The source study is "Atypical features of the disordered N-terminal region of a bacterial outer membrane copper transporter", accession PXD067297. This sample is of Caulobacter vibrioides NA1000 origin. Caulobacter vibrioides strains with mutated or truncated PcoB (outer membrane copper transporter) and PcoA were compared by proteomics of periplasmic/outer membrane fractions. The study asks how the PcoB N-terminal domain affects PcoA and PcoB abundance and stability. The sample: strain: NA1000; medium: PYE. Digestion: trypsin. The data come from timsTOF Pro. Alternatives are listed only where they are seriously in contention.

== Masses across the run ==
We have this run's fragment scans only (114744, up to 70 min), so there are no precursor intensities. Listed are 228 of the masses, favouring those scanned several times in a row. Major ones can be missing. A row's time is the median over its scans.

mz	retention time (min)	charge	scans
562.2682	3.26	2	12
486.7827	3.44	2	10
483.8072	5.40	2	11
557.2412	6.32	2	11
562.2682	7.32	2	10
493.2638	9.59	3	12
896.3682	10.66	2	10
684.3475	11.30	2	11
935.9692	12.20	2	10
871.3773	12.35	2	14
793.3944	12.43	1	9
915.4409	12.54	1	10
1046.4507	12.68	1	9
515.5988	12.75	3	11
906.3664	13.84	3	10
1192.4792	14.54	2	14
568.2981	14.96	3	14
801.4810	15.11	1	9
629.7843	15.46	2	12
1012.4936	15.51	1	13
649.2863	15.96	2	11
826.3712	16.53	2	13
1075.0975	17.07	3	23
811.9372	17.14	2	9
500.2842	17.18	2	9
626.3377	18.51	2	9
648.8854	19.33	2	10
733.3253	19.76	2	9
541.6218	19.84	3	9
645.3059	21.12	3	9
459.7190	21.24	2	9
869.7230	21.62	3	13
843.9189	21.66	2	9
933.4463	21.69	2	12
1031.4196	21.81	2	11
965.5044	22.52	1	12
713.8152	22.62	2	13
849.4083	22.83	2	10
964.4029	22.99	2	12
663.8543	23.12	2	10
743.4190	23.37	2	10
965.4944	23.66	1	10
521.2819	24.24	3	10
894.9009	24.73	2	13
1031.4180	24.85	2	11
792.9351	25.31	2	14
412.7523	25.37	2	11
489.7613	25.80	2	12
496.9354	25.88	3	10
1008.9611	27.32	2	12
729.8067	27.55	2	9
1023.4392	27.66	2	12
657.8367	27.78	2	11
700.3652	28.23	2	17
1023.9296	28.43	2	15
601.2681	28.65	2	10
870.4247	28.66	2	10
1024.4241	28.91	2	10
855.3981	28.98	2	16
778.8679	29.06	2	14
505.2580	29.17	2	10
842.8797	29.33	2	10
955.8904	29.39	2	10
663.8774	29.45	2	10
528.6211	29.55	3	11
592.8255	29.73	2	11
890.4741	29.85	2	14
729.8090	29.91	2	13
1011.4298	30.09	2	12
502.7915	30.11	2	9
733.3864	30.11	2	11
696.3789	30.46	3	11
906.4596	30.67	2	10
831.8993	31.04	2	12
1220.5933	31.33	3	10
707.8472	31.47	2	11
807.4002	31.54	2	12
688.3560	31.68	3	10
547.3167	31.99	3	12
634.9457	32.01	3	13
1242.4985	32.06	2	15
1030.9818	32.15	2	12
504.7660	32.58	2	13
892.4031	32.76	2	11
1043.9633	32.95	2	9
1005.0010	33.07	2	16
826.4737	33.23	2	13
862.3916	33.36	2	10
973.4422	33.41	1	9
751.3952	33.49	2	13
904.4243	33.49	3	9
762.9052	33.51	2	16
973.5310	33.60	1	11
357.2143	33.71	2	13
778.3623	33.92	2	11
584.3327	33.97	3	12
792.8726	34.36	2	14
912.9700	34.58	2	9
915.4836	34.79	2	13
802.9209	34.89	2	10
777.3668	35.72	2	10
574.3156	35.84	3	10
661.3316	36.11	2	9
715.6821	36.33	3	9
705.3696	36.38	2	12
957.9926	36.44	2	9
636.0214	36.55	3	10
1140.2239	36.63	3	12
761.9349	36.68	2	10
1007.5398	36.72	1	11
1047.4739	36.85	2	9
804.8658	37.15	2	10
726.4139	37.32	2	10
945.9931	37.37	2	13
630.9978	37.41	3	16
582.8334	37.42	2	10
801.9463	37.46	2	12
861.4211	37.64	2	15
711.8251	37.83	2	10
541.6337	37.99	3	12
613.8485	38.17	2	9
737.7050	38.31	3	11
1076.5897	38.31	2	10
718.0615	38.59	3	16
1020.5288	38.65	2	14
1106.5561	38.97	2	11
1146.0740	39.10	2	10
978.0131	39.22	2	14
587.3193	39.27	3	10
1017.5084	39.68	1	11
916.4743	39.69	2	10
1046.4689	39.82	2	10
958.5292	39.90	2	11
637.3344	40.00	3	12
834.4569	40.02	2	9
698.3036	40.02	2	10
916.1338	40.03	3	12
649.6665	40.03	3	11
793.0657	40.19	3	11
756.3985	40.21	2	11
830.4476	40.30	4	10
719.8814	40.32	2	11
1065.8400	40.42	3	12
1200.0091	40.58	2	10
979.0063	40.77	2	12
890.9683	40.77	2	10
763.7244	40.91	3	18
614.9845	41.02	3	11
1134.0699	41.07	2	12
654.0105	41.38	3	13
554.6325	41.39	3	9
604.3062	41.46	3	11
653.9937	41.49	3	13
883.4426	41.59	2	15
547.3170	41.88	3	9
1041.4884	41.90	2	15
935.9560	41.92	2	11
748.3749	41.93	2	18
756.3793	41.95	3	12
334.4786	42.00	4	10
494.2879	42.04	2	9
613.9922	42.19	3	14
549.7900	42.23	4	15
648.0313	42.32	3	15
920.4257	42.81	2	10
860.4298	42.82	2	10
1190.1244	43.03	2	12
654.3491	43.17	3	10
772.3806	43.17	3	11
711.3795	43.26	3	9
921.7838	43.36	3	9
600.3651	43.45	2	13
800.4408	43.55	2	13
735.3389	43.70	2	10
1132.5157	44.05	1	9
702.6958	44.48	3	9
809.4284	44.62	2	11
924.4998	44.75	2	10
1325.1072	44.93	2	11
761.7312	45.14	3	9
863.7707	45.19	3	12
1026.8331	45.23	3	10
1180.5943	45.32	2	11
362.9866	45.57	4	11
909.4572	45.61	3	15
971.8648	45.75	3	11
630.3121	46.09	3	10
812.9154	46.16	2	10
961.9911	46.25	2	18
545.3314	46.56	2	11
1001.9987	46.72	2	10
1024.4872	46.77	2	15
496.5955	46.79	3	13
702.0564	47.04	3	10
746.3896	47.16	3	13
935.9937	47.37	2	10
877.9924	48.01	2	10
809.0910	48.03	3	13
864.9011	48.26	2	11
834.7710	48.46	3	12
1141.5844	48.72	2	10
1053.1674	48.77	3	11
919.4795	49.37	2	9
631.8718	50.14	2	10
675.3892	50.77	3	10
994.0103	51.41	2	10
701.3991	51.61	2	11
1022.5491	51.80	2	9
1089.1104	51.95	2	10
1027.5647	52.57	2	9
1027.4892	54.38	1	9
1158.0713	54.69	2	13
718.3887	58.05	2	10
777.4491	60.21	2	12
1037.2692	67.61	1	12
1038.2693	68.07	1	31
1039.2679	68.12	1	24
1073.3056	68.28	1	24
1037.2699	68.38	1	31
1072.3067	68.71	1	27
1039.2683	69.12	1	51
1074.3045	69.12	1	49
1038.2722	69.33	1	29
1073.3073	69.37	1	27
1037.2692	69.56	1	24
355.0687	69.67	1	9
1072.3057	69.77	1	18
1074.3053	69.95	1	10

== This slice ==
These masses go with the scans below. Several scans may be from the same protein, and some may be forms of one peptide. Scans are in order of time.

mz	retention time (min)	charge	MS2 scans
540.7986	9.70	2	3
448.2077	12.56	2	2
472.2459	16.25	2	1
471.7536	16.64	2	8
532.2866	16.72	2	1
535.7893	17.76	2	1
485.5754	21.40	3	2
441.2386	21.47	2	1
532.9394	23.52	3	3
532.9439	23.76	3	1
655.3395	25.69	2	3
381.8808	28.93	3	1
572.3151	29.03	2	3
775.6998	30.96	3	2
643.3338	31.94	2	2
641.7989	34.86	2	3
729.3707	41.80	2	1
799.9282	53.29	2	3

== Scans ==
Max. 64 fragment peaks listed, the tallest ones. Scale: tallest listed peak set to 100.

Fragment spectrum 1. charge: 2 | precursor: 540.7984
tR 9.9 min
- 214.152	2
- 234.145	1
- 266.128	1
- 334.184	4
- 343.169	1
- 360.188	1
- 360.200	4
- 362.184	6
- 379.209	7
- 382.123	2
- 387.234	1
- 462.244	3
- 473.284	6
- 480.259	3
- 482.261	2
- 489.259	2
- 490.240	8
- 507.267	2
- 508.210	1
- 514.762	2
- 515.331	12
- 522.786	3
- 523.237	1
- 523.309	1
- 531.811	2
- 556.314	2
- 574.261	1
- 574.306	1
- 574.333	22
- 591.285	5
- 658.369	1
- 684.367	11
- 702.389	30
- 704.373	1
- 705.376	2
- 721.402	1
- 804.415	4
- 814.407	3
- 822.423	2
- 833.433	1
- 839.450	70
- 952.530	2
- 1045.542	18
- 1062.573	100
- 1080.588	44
Match: QIHQTIQGR (high)
Annotation: 214.152 a2 | 343.169 y3-NH3 | 360.200 y3 | 362.184 b3-NH3 | 379.209 b3 | 473.284 y4 | 480.259 IHQT internal | 489.259 b4-H2O | 490.240 b4-NH3 | 507.267 b4 | 574.333 y5 | 591.285 b5-NH3 | 702.389 y6 | 704.373 b6-NH3 | 721.402 b6 | 822.423 y7-NH3 | 839.450 y7 | 952.530 y8 | 1080.588 p

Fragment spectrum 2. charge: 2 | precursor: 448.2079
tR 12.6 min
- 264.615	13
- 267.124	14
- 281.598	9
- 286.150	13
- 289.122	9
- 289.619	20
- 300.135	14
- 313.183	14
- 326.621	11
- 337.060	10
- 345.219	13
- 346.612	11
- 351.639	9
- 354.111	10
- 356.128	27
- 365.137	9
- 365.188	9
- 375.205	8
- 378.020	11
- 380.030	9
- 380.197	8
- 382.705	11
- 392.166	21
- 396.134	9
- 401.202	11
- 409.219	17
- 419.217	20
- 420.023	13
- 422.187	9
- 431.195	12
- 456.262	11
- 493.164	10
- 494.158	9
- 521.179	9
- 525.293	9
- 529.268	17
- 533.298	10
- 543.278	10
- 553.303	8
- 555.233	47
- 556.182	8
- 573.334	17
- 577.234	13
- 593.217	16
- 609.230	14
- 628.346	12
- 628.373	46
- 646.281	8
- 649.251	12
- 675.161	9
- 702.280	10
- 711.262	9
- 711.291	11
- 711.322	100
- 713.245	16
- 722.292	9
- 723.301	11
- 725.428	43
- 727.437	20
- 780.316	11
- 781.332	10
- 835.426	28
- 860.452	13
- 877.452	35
Match: SPGVYGC[Carbamidomethyl]R (fairly high)
Annotation: 392.166 y3 | 555.233 y4 | 711.322 y6

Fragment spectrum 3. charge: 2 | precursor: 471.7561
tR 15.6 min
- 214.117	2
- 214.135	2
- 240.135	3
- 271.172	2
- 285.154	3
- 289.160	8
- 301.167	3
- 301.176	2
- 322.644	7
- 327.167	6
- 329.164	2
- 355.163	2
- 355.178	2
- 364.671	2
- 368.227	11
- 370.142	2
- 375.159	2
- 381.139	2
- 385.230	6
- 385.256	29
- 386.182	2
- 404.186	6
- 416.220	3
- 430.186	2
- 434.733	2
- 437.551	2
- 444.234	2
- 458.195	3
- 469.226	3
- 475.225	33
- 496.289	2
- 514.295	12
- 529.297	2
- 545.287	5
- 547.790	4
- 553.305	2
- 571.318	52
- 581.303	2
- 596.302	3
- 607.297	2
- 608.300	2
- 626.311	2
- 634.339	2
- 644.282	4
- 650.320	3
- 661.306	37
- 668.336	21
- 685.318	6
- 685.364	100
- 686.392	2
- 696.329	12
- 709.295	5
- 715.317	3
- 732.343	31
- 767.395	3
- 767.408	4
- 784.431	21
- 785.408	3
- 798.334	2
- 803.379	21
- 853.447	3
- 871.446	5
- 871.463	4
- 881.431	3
Match: ASVNGEPLR (high)
Annotation: 214.117 VN internal | 240.135 b3-H2O | 355.163 b4-NH3 | 368.227 y3-NH3 | 385.256 y3 | 496.289 y4-H2O | 514.295 y4 | 553.305 y5-H2O | 571.318 y5 | 668.336 y6-NH3 | 685.364 y6 | 767.408 y7-NH3 | 784.431 y7 | 853.447 y8-H2O | 871.463 y8

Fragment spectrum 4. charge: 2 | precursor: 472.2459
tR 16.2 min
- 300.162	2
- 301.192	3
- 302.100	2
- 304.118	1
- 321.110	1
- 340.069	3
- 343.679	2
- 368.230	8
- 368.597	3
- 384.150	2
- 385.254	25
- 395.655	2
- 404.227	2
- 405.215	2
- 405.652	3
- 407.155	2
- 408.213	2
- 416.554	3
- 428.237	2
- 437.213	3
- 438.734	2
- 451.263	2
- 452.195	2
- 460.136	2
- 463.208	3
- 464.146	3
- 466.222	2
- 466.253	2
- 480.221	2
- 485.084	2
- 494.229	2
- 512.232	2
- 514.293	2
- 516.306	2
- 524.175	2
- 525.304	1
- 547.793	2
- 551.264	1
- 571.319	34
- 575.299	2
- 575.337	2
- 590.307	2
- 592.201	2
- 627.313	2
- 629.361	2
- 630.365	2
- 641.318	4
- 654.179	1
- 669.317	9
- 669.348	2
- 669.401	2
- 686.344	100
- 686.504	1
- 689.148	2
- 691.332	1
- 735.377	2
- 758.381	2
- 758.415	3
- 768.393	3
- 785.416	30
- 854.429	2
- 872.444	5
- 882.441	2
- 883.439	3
Compared with scan 3, this peptide measures about 0.98 Da heavier. The peaks in common include scan 3's y3, y4 and y5. Moved by the same mass: scan 3's y6 to 686.344, y7 to 785.416, y8 to 872.444.
Match: ASVN[Deamidated]GEPLR (high)
Annotation: 302.100 N[Deamidated]GE internal | 343.679 y6 2+ | 368.230 y3-NH3 | 385.254 y3 | 514.293 y4 | 571.319 y5 | 669.317 y6-NH3 | 686.344 y6 | 768.393 y7-NH3 | 785.416 y7 | 854.429 y8-H2O | 872.444 y8

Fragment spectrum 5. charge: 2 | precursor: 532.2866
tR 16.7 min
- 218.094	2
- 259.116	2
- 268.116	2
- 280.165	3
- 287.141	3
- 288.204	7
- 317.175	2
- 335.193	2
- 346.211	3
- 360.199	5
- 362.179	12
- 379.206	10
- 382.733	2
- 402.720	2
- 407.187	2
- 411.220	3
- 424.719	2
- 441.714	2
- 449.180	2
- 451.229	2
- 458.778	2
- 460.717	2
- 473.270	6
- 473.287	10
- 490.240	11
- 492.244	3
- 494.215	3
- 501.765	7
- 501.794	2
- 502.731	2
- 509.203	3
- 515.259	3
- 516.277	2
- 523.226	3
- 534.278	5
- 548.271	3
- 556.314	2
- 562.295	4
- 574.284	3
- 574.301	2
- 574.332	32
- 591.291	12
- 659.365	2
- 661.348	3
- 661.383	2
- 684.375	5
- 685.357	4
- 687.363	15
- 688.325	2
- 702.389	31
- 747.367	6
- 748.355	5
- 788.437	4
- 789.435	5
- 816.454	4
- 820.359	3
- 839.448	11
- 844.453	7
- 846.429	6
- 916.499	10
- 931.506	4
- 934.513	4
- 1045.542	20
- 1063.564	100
Relative to scan 1, this peptide measures about 17.02 Da lighter. Shared peaks include scan 1's y3, y4, y5, y6 and y7. Moved by the same mass: scan 1's b3 to 362.179, b4 to 490.240.
Match: [Gln->pyro-Glu]-QIHQTIQGR (high)
Annotation: 287.141 b5-H2O 2+ | 360.199 y3 | 362.179 b3 | 379.206 IHQ internal | 411.220 y7-H2O 2+ | 473.287 y4 | 490.240 b4 | 556.314 y5-H2O | 574.332 y5 | 591.291 b5 | 684.375 y6-H2O | 685.357 y6-NH3 | 702.389 y6 | 839.448 y7 | 934.513 y8-H2O | 1063.564 p

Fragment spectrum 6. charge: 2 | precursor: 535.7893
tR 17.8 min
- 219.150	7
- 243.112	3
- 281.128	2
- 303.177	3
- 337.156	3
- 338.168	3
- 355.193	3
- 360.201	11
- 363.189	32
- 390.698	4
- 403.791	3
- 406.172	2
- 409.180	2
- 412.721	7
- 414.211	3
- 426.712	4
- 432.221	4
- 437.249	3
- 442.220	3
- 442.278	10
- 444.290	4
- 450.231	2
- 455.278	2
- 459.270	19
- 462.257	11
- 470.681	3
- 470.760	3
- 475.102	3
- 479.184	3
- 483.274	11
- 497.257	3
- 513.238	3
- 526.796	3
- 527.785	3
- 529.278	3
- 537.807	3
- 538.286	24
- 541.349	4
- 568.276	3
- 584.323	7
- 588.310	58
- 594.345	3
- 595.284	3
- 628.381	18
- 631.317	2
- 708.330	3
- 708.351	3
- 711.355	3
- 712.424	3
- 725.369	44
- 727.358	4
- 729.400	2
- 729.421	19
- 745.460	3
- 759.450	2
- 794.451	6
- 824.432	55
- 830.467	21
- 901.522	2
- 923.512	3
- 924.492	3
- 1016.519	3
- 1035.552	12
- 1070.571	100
Match: FVVHEVGQR (high)
Annotation: 219.150 a2 | 303.177 y2 | 360.201 y3 | 363.189 y6 2+ | 412.721 y7 2+ | 455.278 a4 | 459.270 y4 | 462.257 y8 2+ | 483.274 b4 | 588.310 y5 | 708.351 y6-NH3 | 725.369 y6 | 824.432 y7 | 923.512 y8 | 1070.571 p

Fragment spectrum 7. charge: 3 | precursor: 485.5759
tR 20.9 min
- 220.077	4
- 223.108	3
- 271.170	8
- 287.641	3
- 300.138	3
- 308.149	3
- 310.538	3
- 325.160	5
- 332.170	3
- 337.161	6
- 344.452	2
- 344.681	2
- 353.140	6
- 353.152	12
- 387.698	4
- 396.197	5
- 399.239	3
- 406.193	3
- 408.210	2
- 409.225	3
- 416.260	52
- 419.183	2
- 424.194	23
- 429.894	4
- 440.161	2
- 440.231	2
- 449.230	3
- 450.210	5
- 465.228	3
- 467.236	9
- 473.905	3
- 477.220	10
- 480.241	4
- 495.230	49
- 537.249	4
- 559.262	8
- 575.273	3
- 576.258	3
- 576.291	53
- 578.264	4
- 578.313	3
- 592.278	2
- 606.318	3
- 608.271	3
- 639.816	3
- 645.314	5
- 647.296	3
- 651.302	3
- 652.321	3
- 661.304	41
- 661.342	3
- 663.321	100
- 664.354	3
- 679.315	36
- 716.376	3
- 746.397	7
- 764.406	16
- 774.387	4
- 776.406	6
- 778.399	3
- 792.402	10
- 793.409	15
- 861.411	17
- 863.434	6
Match: SAGHAAPSLSC[Carbamidomethyl]GALR (high)
Annotation: 287.641 b7-H2O 2+ | 325.160 a4 | 332.170 y6 2+ | 337.161 AGHA internal | 353.152 b4 | 387.698 b9-H2O 2+ | 396.197 a5 | 399.239 y4-NH3 | 416.260 y4 | 424.194 b5 | 467.236 a6 | 477.220 b6-H2O | 495.230 b6 | 559.262 y5-NH3 | 576.291 y5 | 592.278 b7 | 639.816 y13-H2O 2+ | 645.314 y6-H2O | 661.304 b8-H2O | 663.321 y6 | 679.315 b8 | 764.406 a9 | 774.387 b9-H2O | 776.406 y7 | 792.402 b9 | 861.411 b10-H2O | 863.434 y8

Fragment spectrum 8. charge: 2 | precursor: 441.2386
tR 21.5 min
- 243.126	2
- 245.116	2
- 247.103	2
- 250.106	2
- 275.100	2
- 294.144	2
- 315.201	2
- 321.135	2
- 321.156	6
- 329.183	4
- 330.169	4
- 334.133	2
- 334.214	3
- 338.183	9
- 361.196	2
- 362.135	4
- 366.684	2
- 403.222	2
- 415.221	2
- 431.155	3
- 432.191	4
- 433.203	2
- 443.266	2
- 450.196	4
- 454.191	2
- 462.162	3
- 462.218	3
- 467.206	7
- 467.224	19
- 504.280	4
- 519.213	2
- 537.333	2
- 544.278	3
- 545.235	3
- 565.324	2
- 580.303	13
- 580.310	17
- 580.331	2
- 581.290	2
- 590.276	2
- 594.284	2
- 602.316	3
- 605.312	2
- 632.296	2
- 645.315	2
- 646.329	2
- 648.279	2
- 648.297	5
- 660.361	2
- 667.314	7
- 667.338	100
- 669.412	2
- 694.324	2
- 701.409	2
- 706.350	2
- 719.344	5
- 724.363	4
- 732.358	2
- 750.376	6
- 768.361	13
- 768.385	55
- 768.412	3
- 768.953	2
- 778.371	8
Match: LTSLEYR (high)
Annotation: 321.156 y2-NH3 | 338.183 y2 | 450.196 y3-NH3 | 467.224 y3 | 580.310 y4 | 667.338 y5 | 750.376 y6-H2O | 768.385 y6

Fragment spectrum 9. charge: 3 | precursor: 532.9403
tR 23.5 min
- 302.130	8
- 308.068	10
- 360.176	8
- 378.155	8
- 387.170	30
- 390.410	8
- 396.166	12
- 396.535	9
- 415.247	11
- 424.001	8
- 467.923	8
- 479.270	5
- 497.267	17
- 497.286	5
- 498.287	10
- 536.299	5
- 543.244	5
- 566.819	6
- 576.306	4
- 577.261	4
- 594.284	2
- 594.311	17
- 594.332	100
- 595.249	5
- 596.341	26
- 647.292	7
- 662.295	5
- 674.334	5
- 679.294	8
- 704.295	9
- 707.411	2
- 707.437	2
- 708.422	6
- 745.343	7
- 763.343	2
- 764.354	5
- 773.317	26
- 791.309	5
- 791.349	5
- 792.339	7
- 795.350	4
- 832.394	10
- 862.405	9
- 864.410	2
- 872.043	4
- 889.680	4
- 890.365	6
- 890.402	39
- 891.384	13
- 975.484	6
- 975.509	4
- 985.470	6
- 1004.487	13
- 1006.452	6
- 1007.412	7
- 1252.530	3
Match: MRDTAESVIPPQPR (fairly high)
Annotation: 302.130 TAE internal | 387.170 b7-H2O 2+ | 396.166 b7 2+ | 479.270 y4-H2O | 497.286 y4 | 594.332 y5 | 704.295 b6 | 707.411 y6 | 773.317 b7-H2O | 791.349 b7 | 862.405 a8 | 890.402 b8 | 985.470 b9-H2O

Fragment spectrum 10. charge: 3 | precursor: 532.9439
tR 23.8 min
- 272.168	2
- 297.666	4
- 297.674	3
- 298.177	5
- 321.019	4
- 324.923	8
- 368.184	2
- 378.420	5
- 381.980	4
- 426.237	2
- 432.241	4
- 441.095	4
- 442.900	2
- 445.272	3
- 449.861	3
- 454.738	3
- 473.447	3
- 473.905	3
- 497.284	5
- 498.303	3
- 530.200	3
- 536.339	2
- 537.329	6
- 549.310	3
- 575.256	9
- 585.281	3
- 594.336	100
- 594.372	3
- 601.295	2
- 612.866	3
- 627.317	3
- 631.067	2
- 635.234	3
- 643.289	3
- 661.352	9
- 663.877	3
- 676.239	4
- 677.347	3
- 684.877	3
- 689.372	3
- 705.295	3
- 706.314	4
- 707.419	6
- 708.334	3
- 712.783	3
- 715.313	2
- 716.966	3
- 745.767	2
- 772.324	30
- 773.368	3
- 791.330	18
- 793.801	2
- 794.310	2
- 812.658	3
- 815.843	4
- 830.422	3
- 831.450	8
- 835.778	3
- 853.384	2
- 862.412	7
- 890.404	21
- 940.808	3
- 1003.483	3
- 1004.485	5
Same precursor as scan 9 and at about the same time. Recurring here: that scan's b8, y4, y5 and y6.
Match: MRDTAESVIPPQPR (fairly high)
Annotation: 272.168 y2 | 297.674 y5 2+ | 497.284 y4 | 575.256 b5 | 594.336 y5 | 707.419 y6 | 791.330 b7 | 862.412 a8 | 890.404 b8 | 1003.483 b9

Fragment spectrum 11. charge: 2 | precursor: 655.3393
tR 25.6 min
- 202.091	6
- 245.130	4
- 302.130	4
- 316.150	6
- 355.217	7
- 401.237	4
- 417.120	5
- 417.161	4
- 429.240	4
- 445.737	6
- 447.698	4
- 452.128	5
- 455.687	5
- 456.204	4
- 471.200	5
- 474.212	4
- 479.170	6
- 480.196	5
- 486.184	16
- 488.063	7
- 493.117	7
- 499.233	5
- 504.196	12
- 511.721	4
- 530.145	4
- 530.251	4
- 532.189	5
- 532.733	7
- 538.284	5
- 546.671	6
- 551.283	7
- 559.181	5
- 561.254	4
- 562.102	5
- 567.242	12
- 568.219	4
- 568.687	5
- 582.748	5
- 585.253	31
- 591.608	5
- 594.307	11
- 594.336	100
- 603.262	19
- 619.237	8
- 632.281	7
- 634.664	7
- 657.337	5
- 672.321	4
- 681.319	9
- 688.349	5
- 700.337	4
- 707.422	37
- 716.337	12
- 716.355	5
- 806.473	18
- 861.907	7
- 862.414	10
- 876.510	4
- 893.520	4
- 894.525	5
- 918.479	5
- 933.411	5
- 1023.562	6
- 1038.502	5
Against scan 9, the neutral mass is about 287.14 Da lighter. Shared peaks include scan 9's y5 and y6. Shifted by that mass: that scan's b6 to 417.161 (b4 here), b8 to 603.262 (b6 here).
Match: DTAESVIPPQPR (fairly high)
Annotation: 316.150 ESV internal | 417.161 b4 | 486.184 b5-H2O | 504.196 b5 | 585.253 b6-H2O | 594.336 y5 | 603.262 b6 | 688.349 a7 | 707.422 y6 | 716.355 b7 | 893.520 y8 | 1038.502 b10

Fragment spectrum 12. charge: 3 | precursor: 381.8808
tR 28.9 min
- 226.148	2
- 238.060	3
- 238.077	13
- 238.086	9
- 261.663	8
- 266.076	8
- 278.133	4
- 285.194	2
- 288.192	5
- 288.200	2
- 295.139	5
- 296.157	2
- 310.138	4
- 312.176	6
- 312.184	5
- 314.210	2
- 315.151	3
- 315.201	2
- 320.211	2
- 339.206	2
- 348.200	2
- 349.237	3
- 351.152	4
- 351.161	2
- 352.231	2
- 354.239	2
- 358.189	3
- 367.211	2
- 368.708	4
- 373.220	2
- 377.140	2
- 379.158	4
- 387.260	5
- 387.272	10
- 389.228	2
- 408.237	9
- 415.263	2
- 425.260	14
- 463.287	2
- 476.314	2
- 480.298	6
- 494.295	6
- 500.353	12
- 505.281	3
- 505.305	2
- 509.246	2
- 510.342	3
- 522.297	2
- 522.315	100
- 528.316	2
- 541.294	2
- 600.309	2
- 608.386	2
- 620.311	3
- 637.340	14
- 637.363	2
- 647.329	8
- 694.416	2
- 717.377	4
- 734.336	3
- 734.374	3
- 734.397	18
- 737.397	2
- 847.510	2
Match: AGAPLPDPLHR (high)
Annotation: 261.663 y4 2+ | 310.138 PDP internal | 312.176 y2 | 348.200 PLH internal | 408.237 y3-NH3 | 425.260 y3 | 505.281 y4-NH3 | 522.315 y4 | 620.311 y5-NH3 | 637.340 y5 | 717.377 y6-NH3 | 734.397 y6

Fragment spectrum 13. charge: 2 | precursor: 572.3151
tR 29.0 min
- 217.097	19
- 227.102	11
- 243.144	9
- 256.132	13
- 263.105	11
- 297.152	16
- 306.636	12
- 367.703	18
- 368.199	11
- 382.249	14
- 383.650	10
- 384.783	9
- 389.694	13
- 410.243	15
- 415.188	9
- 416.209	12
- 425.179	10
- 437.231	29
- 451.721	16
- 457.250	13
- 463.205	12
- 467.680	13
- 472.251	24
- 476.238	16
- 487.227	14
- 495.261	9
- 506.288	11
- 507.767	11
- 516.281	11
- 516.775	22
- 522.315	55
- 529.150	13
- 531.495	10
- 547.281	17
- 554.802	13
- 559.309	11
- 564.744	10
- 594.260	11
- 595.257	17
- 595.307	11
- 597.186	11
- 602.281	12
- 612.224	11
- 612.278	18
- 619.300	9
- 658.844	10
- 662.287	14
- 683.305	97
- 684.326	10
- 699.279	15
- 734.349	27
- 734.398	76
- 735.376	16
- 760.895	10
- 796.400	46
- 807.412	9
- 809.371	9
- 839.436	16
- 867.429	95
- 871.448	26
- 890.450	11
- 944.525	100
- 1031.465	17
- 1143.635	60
Match: AGAPLPDPLHR (fairly high)
Annotation: 297.152 b4 | 367.703 y6 2+ | 410.243 b5 | 522.315 y4 | 734.398 y6 | 944.525 y8 | 1143.635 p

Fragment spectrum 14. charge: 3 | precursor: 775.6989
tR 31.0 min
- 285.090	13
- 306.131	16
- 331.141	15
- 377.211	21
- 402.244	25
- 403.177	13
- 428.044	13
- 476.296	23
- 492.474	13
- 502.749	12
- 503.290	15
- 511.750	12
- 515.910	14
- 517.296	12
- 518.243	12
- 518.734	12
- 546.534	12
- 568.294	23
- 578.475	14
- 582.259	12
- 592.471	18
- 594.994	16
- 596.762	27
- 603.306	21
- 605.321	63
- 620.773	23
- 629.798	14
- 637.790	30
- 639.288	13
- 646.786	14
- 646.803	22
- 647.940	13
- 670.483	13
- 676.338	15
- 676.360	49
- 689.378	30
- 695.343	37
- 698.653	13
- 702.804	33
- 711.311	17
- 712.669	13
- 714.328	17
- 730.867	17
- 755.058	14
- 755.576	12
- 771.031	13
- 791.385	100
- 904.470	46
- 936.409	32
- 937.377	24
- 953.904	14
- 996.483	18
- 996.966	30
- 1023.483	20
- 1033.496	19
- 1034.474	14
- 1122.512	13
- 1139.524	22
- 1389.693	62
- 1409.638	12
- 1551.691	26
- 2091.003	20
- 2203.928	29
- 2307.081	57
Match: VDRTDYDAPSATELDAEVTTR (fairly high)
Annotation: 377.211 y3 | 603.306 y11 2+ | 605.321 y5 | 637.790 b12-H2O 2+ | 646.786 b12 2+ | 676.360 y6 | 695.343 y13 2+ | 702.804 b13-NH3 2+ | 711.311 b13 2+ | 730.867 y14 2+ | 791.385 y7 | 904.470 y8 | 936.409 b8 | 1033.496 y9 | 1389.693 y13

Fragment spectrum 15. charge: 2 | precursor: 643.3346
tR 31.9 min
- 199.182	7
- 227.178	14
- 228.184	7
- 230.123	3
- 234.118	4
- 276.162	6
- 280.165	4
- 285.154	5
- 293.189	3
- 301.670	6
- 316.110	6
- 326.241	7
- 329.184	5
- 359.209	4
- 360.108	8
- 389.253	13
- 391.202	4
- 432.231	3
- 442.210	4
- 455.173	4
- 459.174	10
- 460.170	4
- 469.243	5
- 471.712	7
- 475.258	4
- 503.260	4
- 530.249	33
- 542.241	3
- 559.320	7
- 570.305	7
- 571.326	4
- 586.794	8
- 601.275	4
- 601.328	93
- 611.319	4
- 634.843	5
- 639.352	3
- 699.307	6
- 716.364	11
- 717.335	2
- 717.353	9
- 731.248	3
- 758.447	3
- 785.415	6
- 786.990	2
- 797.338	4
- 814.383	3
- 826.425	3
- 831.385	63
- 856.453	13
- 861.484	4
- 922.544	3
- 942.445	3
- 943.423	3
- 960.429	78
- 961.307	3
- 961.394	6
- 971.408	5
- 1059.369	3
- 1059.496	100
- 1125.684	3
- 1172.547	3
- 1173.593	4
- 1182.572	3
Match: LLVEDDPDLTR (high)
Annotation: 199.182 a2 | 227.178 b2 | 276.162 y2 | 326.241 b3 | 389.253 y3 | 459.174 VEDD internal | 471.712 y8-H2O 2+ | 530.249 y9 2+ | 570.305 b5 | 586.794 y10 2+ | 601.328 y5 | 716.364 y6 | 831.385 y7 | 960.429 y8 | 1059.496 y9

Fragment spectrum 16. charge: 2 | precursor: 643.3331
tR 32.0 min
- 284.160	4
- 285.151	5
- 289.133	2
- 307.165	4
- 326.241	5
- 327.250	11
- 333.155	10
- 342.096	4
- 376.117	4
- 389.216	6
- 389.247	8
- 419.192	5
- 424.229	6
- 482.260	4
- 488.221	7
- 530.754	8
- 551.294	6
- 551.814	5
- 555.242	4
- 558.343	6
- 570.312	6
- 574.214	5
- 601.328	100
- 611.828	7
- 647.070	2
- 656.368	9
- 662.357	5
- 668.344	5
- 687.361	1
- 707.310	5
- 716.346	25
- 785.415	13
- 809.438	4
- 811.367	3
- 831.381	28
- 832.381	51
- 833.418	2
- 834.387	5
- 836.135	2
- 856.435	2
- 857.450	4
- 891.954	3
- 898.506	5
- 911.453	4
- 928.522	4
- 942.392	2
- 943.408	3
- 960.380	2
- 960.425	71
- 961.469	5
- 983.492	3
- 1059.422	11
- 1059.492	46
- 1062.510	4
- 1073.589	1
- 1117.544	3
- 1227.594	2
The same precursor as scan 15 and at about the same time. Shared peaks include that scan's b3, b5, y3, y5, y7, y8 and y9.
Match: LLVEDDPDLTR (high)
Annotation: 326.241 b3 | 389.247 y3 | 570.312 b5 | 601.328 y5 | 716.346 y6 | 831.381 y7 | 943.408 y8-NH3 | 960.425 y8 | 1059.492 y9

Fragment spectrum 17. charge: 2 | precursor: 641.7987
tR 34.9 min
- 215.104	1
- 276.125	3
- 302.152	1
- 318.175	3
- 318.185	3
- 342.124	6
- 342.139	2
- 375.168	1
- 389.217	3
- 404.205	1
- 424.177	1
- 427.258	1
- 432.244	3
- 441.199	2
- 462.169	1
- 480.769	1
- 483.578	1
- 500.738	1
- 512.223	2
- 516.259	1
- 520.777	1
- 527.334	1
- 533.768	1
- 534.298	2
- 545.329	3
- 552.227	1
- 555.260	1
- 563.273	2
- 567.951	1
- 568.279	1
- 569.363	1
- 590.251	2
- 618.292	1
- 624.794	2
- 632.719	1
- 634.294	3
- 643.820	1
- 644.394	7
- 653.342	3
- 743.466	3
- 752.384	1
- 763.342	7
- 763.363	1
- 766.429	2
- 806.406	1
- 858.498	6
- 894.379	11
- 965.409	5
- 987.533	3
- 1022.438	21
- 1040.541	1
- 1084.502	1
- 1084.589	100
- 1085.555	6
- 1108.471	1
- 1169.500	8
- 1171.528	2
Match: IFGAMEAC[Carbamidomethyl]IDR (high)
Annotation: 318.185 b3 | 389.217 b4 | 634.294 y5 | 763.342 y6 | 894.379 y7 | 965.409 y8 | 1022.438 y9 | 1108.471 b10 | 1169.500 y10

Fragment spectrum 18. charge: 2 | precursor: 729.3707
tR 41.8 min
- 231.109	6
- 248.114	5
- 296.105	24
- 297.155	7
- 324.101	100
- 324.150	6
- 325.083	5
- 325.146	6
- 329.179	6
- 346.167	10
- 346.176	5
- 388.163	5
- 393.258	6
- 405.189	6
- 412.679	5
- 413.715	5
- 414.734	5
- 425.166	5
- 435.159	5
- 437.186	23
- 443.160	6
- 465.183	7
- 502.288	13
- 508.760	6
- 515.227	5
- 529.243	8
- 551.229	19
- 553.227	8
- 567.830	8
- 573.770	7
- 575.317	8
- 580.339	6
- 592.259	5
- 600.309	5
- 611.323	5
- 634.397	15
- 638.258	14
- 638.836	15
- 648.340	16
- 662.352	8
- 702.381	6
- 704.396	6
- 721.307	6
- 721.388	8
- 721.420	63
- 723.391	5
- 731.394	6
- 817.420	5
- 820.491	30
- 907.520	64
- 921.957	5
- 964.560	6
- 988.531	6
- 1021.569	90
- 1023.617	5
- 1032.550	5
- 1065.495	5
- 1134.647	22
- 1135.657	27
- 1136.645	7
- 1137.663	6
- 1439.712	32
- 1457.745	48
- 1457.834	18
Match: YC[Carbamidomethyl]INSVSLQFVK (fairly high)
Annotation: 296.105 a2 | 324.101 b2 | 329.179 SLQ internal | 388.163 C[Carbamidomethyl]IN internal | 437.186 b3 | 502.288 y9-H2O 2+ | 551.229 b4 | 567.830 y10 2+ | 634.397 y5 | 638.258 b5 | 638.836 y11-H2O 2+ | 704.396 y6-NH3 | 721.420 y6 | 820.491 y7 | 907.520 y8 | 1021.569 y9 | 1065.495 b9 | 1134.647 y10 | 1135.657 y10 13C | 1457.745 p

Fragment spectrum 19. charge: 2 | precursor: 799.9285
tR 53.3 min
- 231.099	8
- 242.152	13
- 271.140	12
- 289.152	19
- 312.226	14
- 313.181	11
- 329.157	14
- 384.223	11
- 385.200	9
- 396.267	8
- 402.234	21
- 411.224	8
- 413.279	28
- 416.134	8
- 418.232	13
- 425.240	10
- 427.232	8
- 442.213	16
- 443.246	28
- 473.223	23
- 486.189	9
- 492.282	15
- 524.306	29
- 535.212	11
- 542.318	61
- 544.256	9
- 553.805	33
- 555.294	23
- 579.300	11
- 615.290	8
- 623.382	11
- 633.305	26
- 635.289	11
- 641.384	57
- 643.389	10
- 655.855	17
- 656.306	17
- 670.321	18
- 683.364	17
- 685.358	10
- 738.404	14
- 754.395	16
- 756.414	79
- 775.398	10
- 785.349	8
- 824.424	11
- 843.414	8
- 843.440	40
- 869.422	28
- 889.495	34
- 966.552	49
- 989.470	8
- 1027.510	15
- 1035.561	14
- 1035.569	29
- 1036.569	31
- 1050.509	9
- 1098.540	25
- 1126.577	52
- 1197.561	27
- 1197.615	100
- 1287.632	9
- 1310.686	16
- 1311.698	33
Match: unidentified

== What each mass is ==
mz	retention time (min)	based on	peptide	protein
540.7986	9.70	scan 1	QIHQTIQGR	L-serine dehydratase (A0A0H3CB11)
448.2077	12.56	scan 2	SPGVYGC[Carbamidomethyl]R	msrB
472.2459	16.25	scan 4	ASVN[Deamidated]GEPLR	Two-component response regulator (A0A0H3CBM5)
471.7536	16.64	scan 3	ASVNGEPLR	Two-component response regulator (A0A0H3CBM5)
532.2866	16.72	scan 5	[Gln->pyro-Glu]-QIHQTIQGR	L-serine dehydratase (A0A0H3CB11)
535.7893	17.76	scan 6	FVVHEVGQR	MutT/nudix family phosphohydrolase (A0A0H3CA18)
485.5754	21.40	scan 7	SAGHAAPSLSC[Carbamidomethyl]GALR	Two-component response regulator (A0A0H3CBM5)
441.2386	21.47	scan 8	LTSLEYR	Two-component response regulator (A0A0H3CBM5)
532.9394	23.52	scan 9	MRDTAESVIPPQPR	Transport permease protein (A0A0H3C8S9)
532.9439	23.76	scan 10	MRDTAESVIPPQPR	Transport permease protein (A0A0H3C8S9)
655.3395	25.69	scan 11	DTAESVIPPQPR	Transport permease protein (A0A0H3C8S9)
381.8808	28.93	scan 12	AGAPLPDPLHR	msrB
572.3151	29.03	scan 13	AGAPLPDPLHR	msrB
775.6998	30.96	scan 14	VDRTDYDAPSATELDAEVTTR	MutT/nudix family phosphohydrolase (A0A0H3CA18)
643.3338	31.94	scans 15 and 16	LLVEDDPDLTR	Two-component response regulator (A0A0H3CBM5)
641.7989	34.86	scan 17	IFGAMEAC[Carbamidomethyl]IDR	L-serine dehydratase (A0A0H3CB11)
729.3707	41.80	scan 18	YC[Carbamidomethyl]INSVSLQFVK	msrB
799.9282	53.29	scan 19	unknown	-

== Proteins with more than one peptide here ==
- Scans 1, 5 and 17: 2 peptides of L-serine dehydratase (CCNA_03206, A0A0H3CB11). These scans cover residues 216-226 and 246-254 of its 462 residues.
- Scans 2, 12, 13 and 18: 3 peptides of Peptide methionine sulfoxide reductase MsrB (msrB, B8GY23). These scans cover residues 55-62 and 132-154 of its 159 residues.
- Scans 3, 4, 7, 8, 15 and 16: 4 peptides of Two-component response regulator (CCNA_02854, A0A0H3CBM5). These scans cover residues 4-14, 119-133 and 141-156 of its 225 residues.
- Scans 6 and 14: 2 peptides of MutT/nudix family phosphohydrolase (CCNA_02541, A0A0H3CA18). These scans cover residues 68-88 and 211-219 of its 242 residues.
- Scans 9, 10 and 11: 2 peptides of Transport permease protein (CCNA_02327, A0A0H3C8S9). These scans cover residues 1-14 of its 273 residues.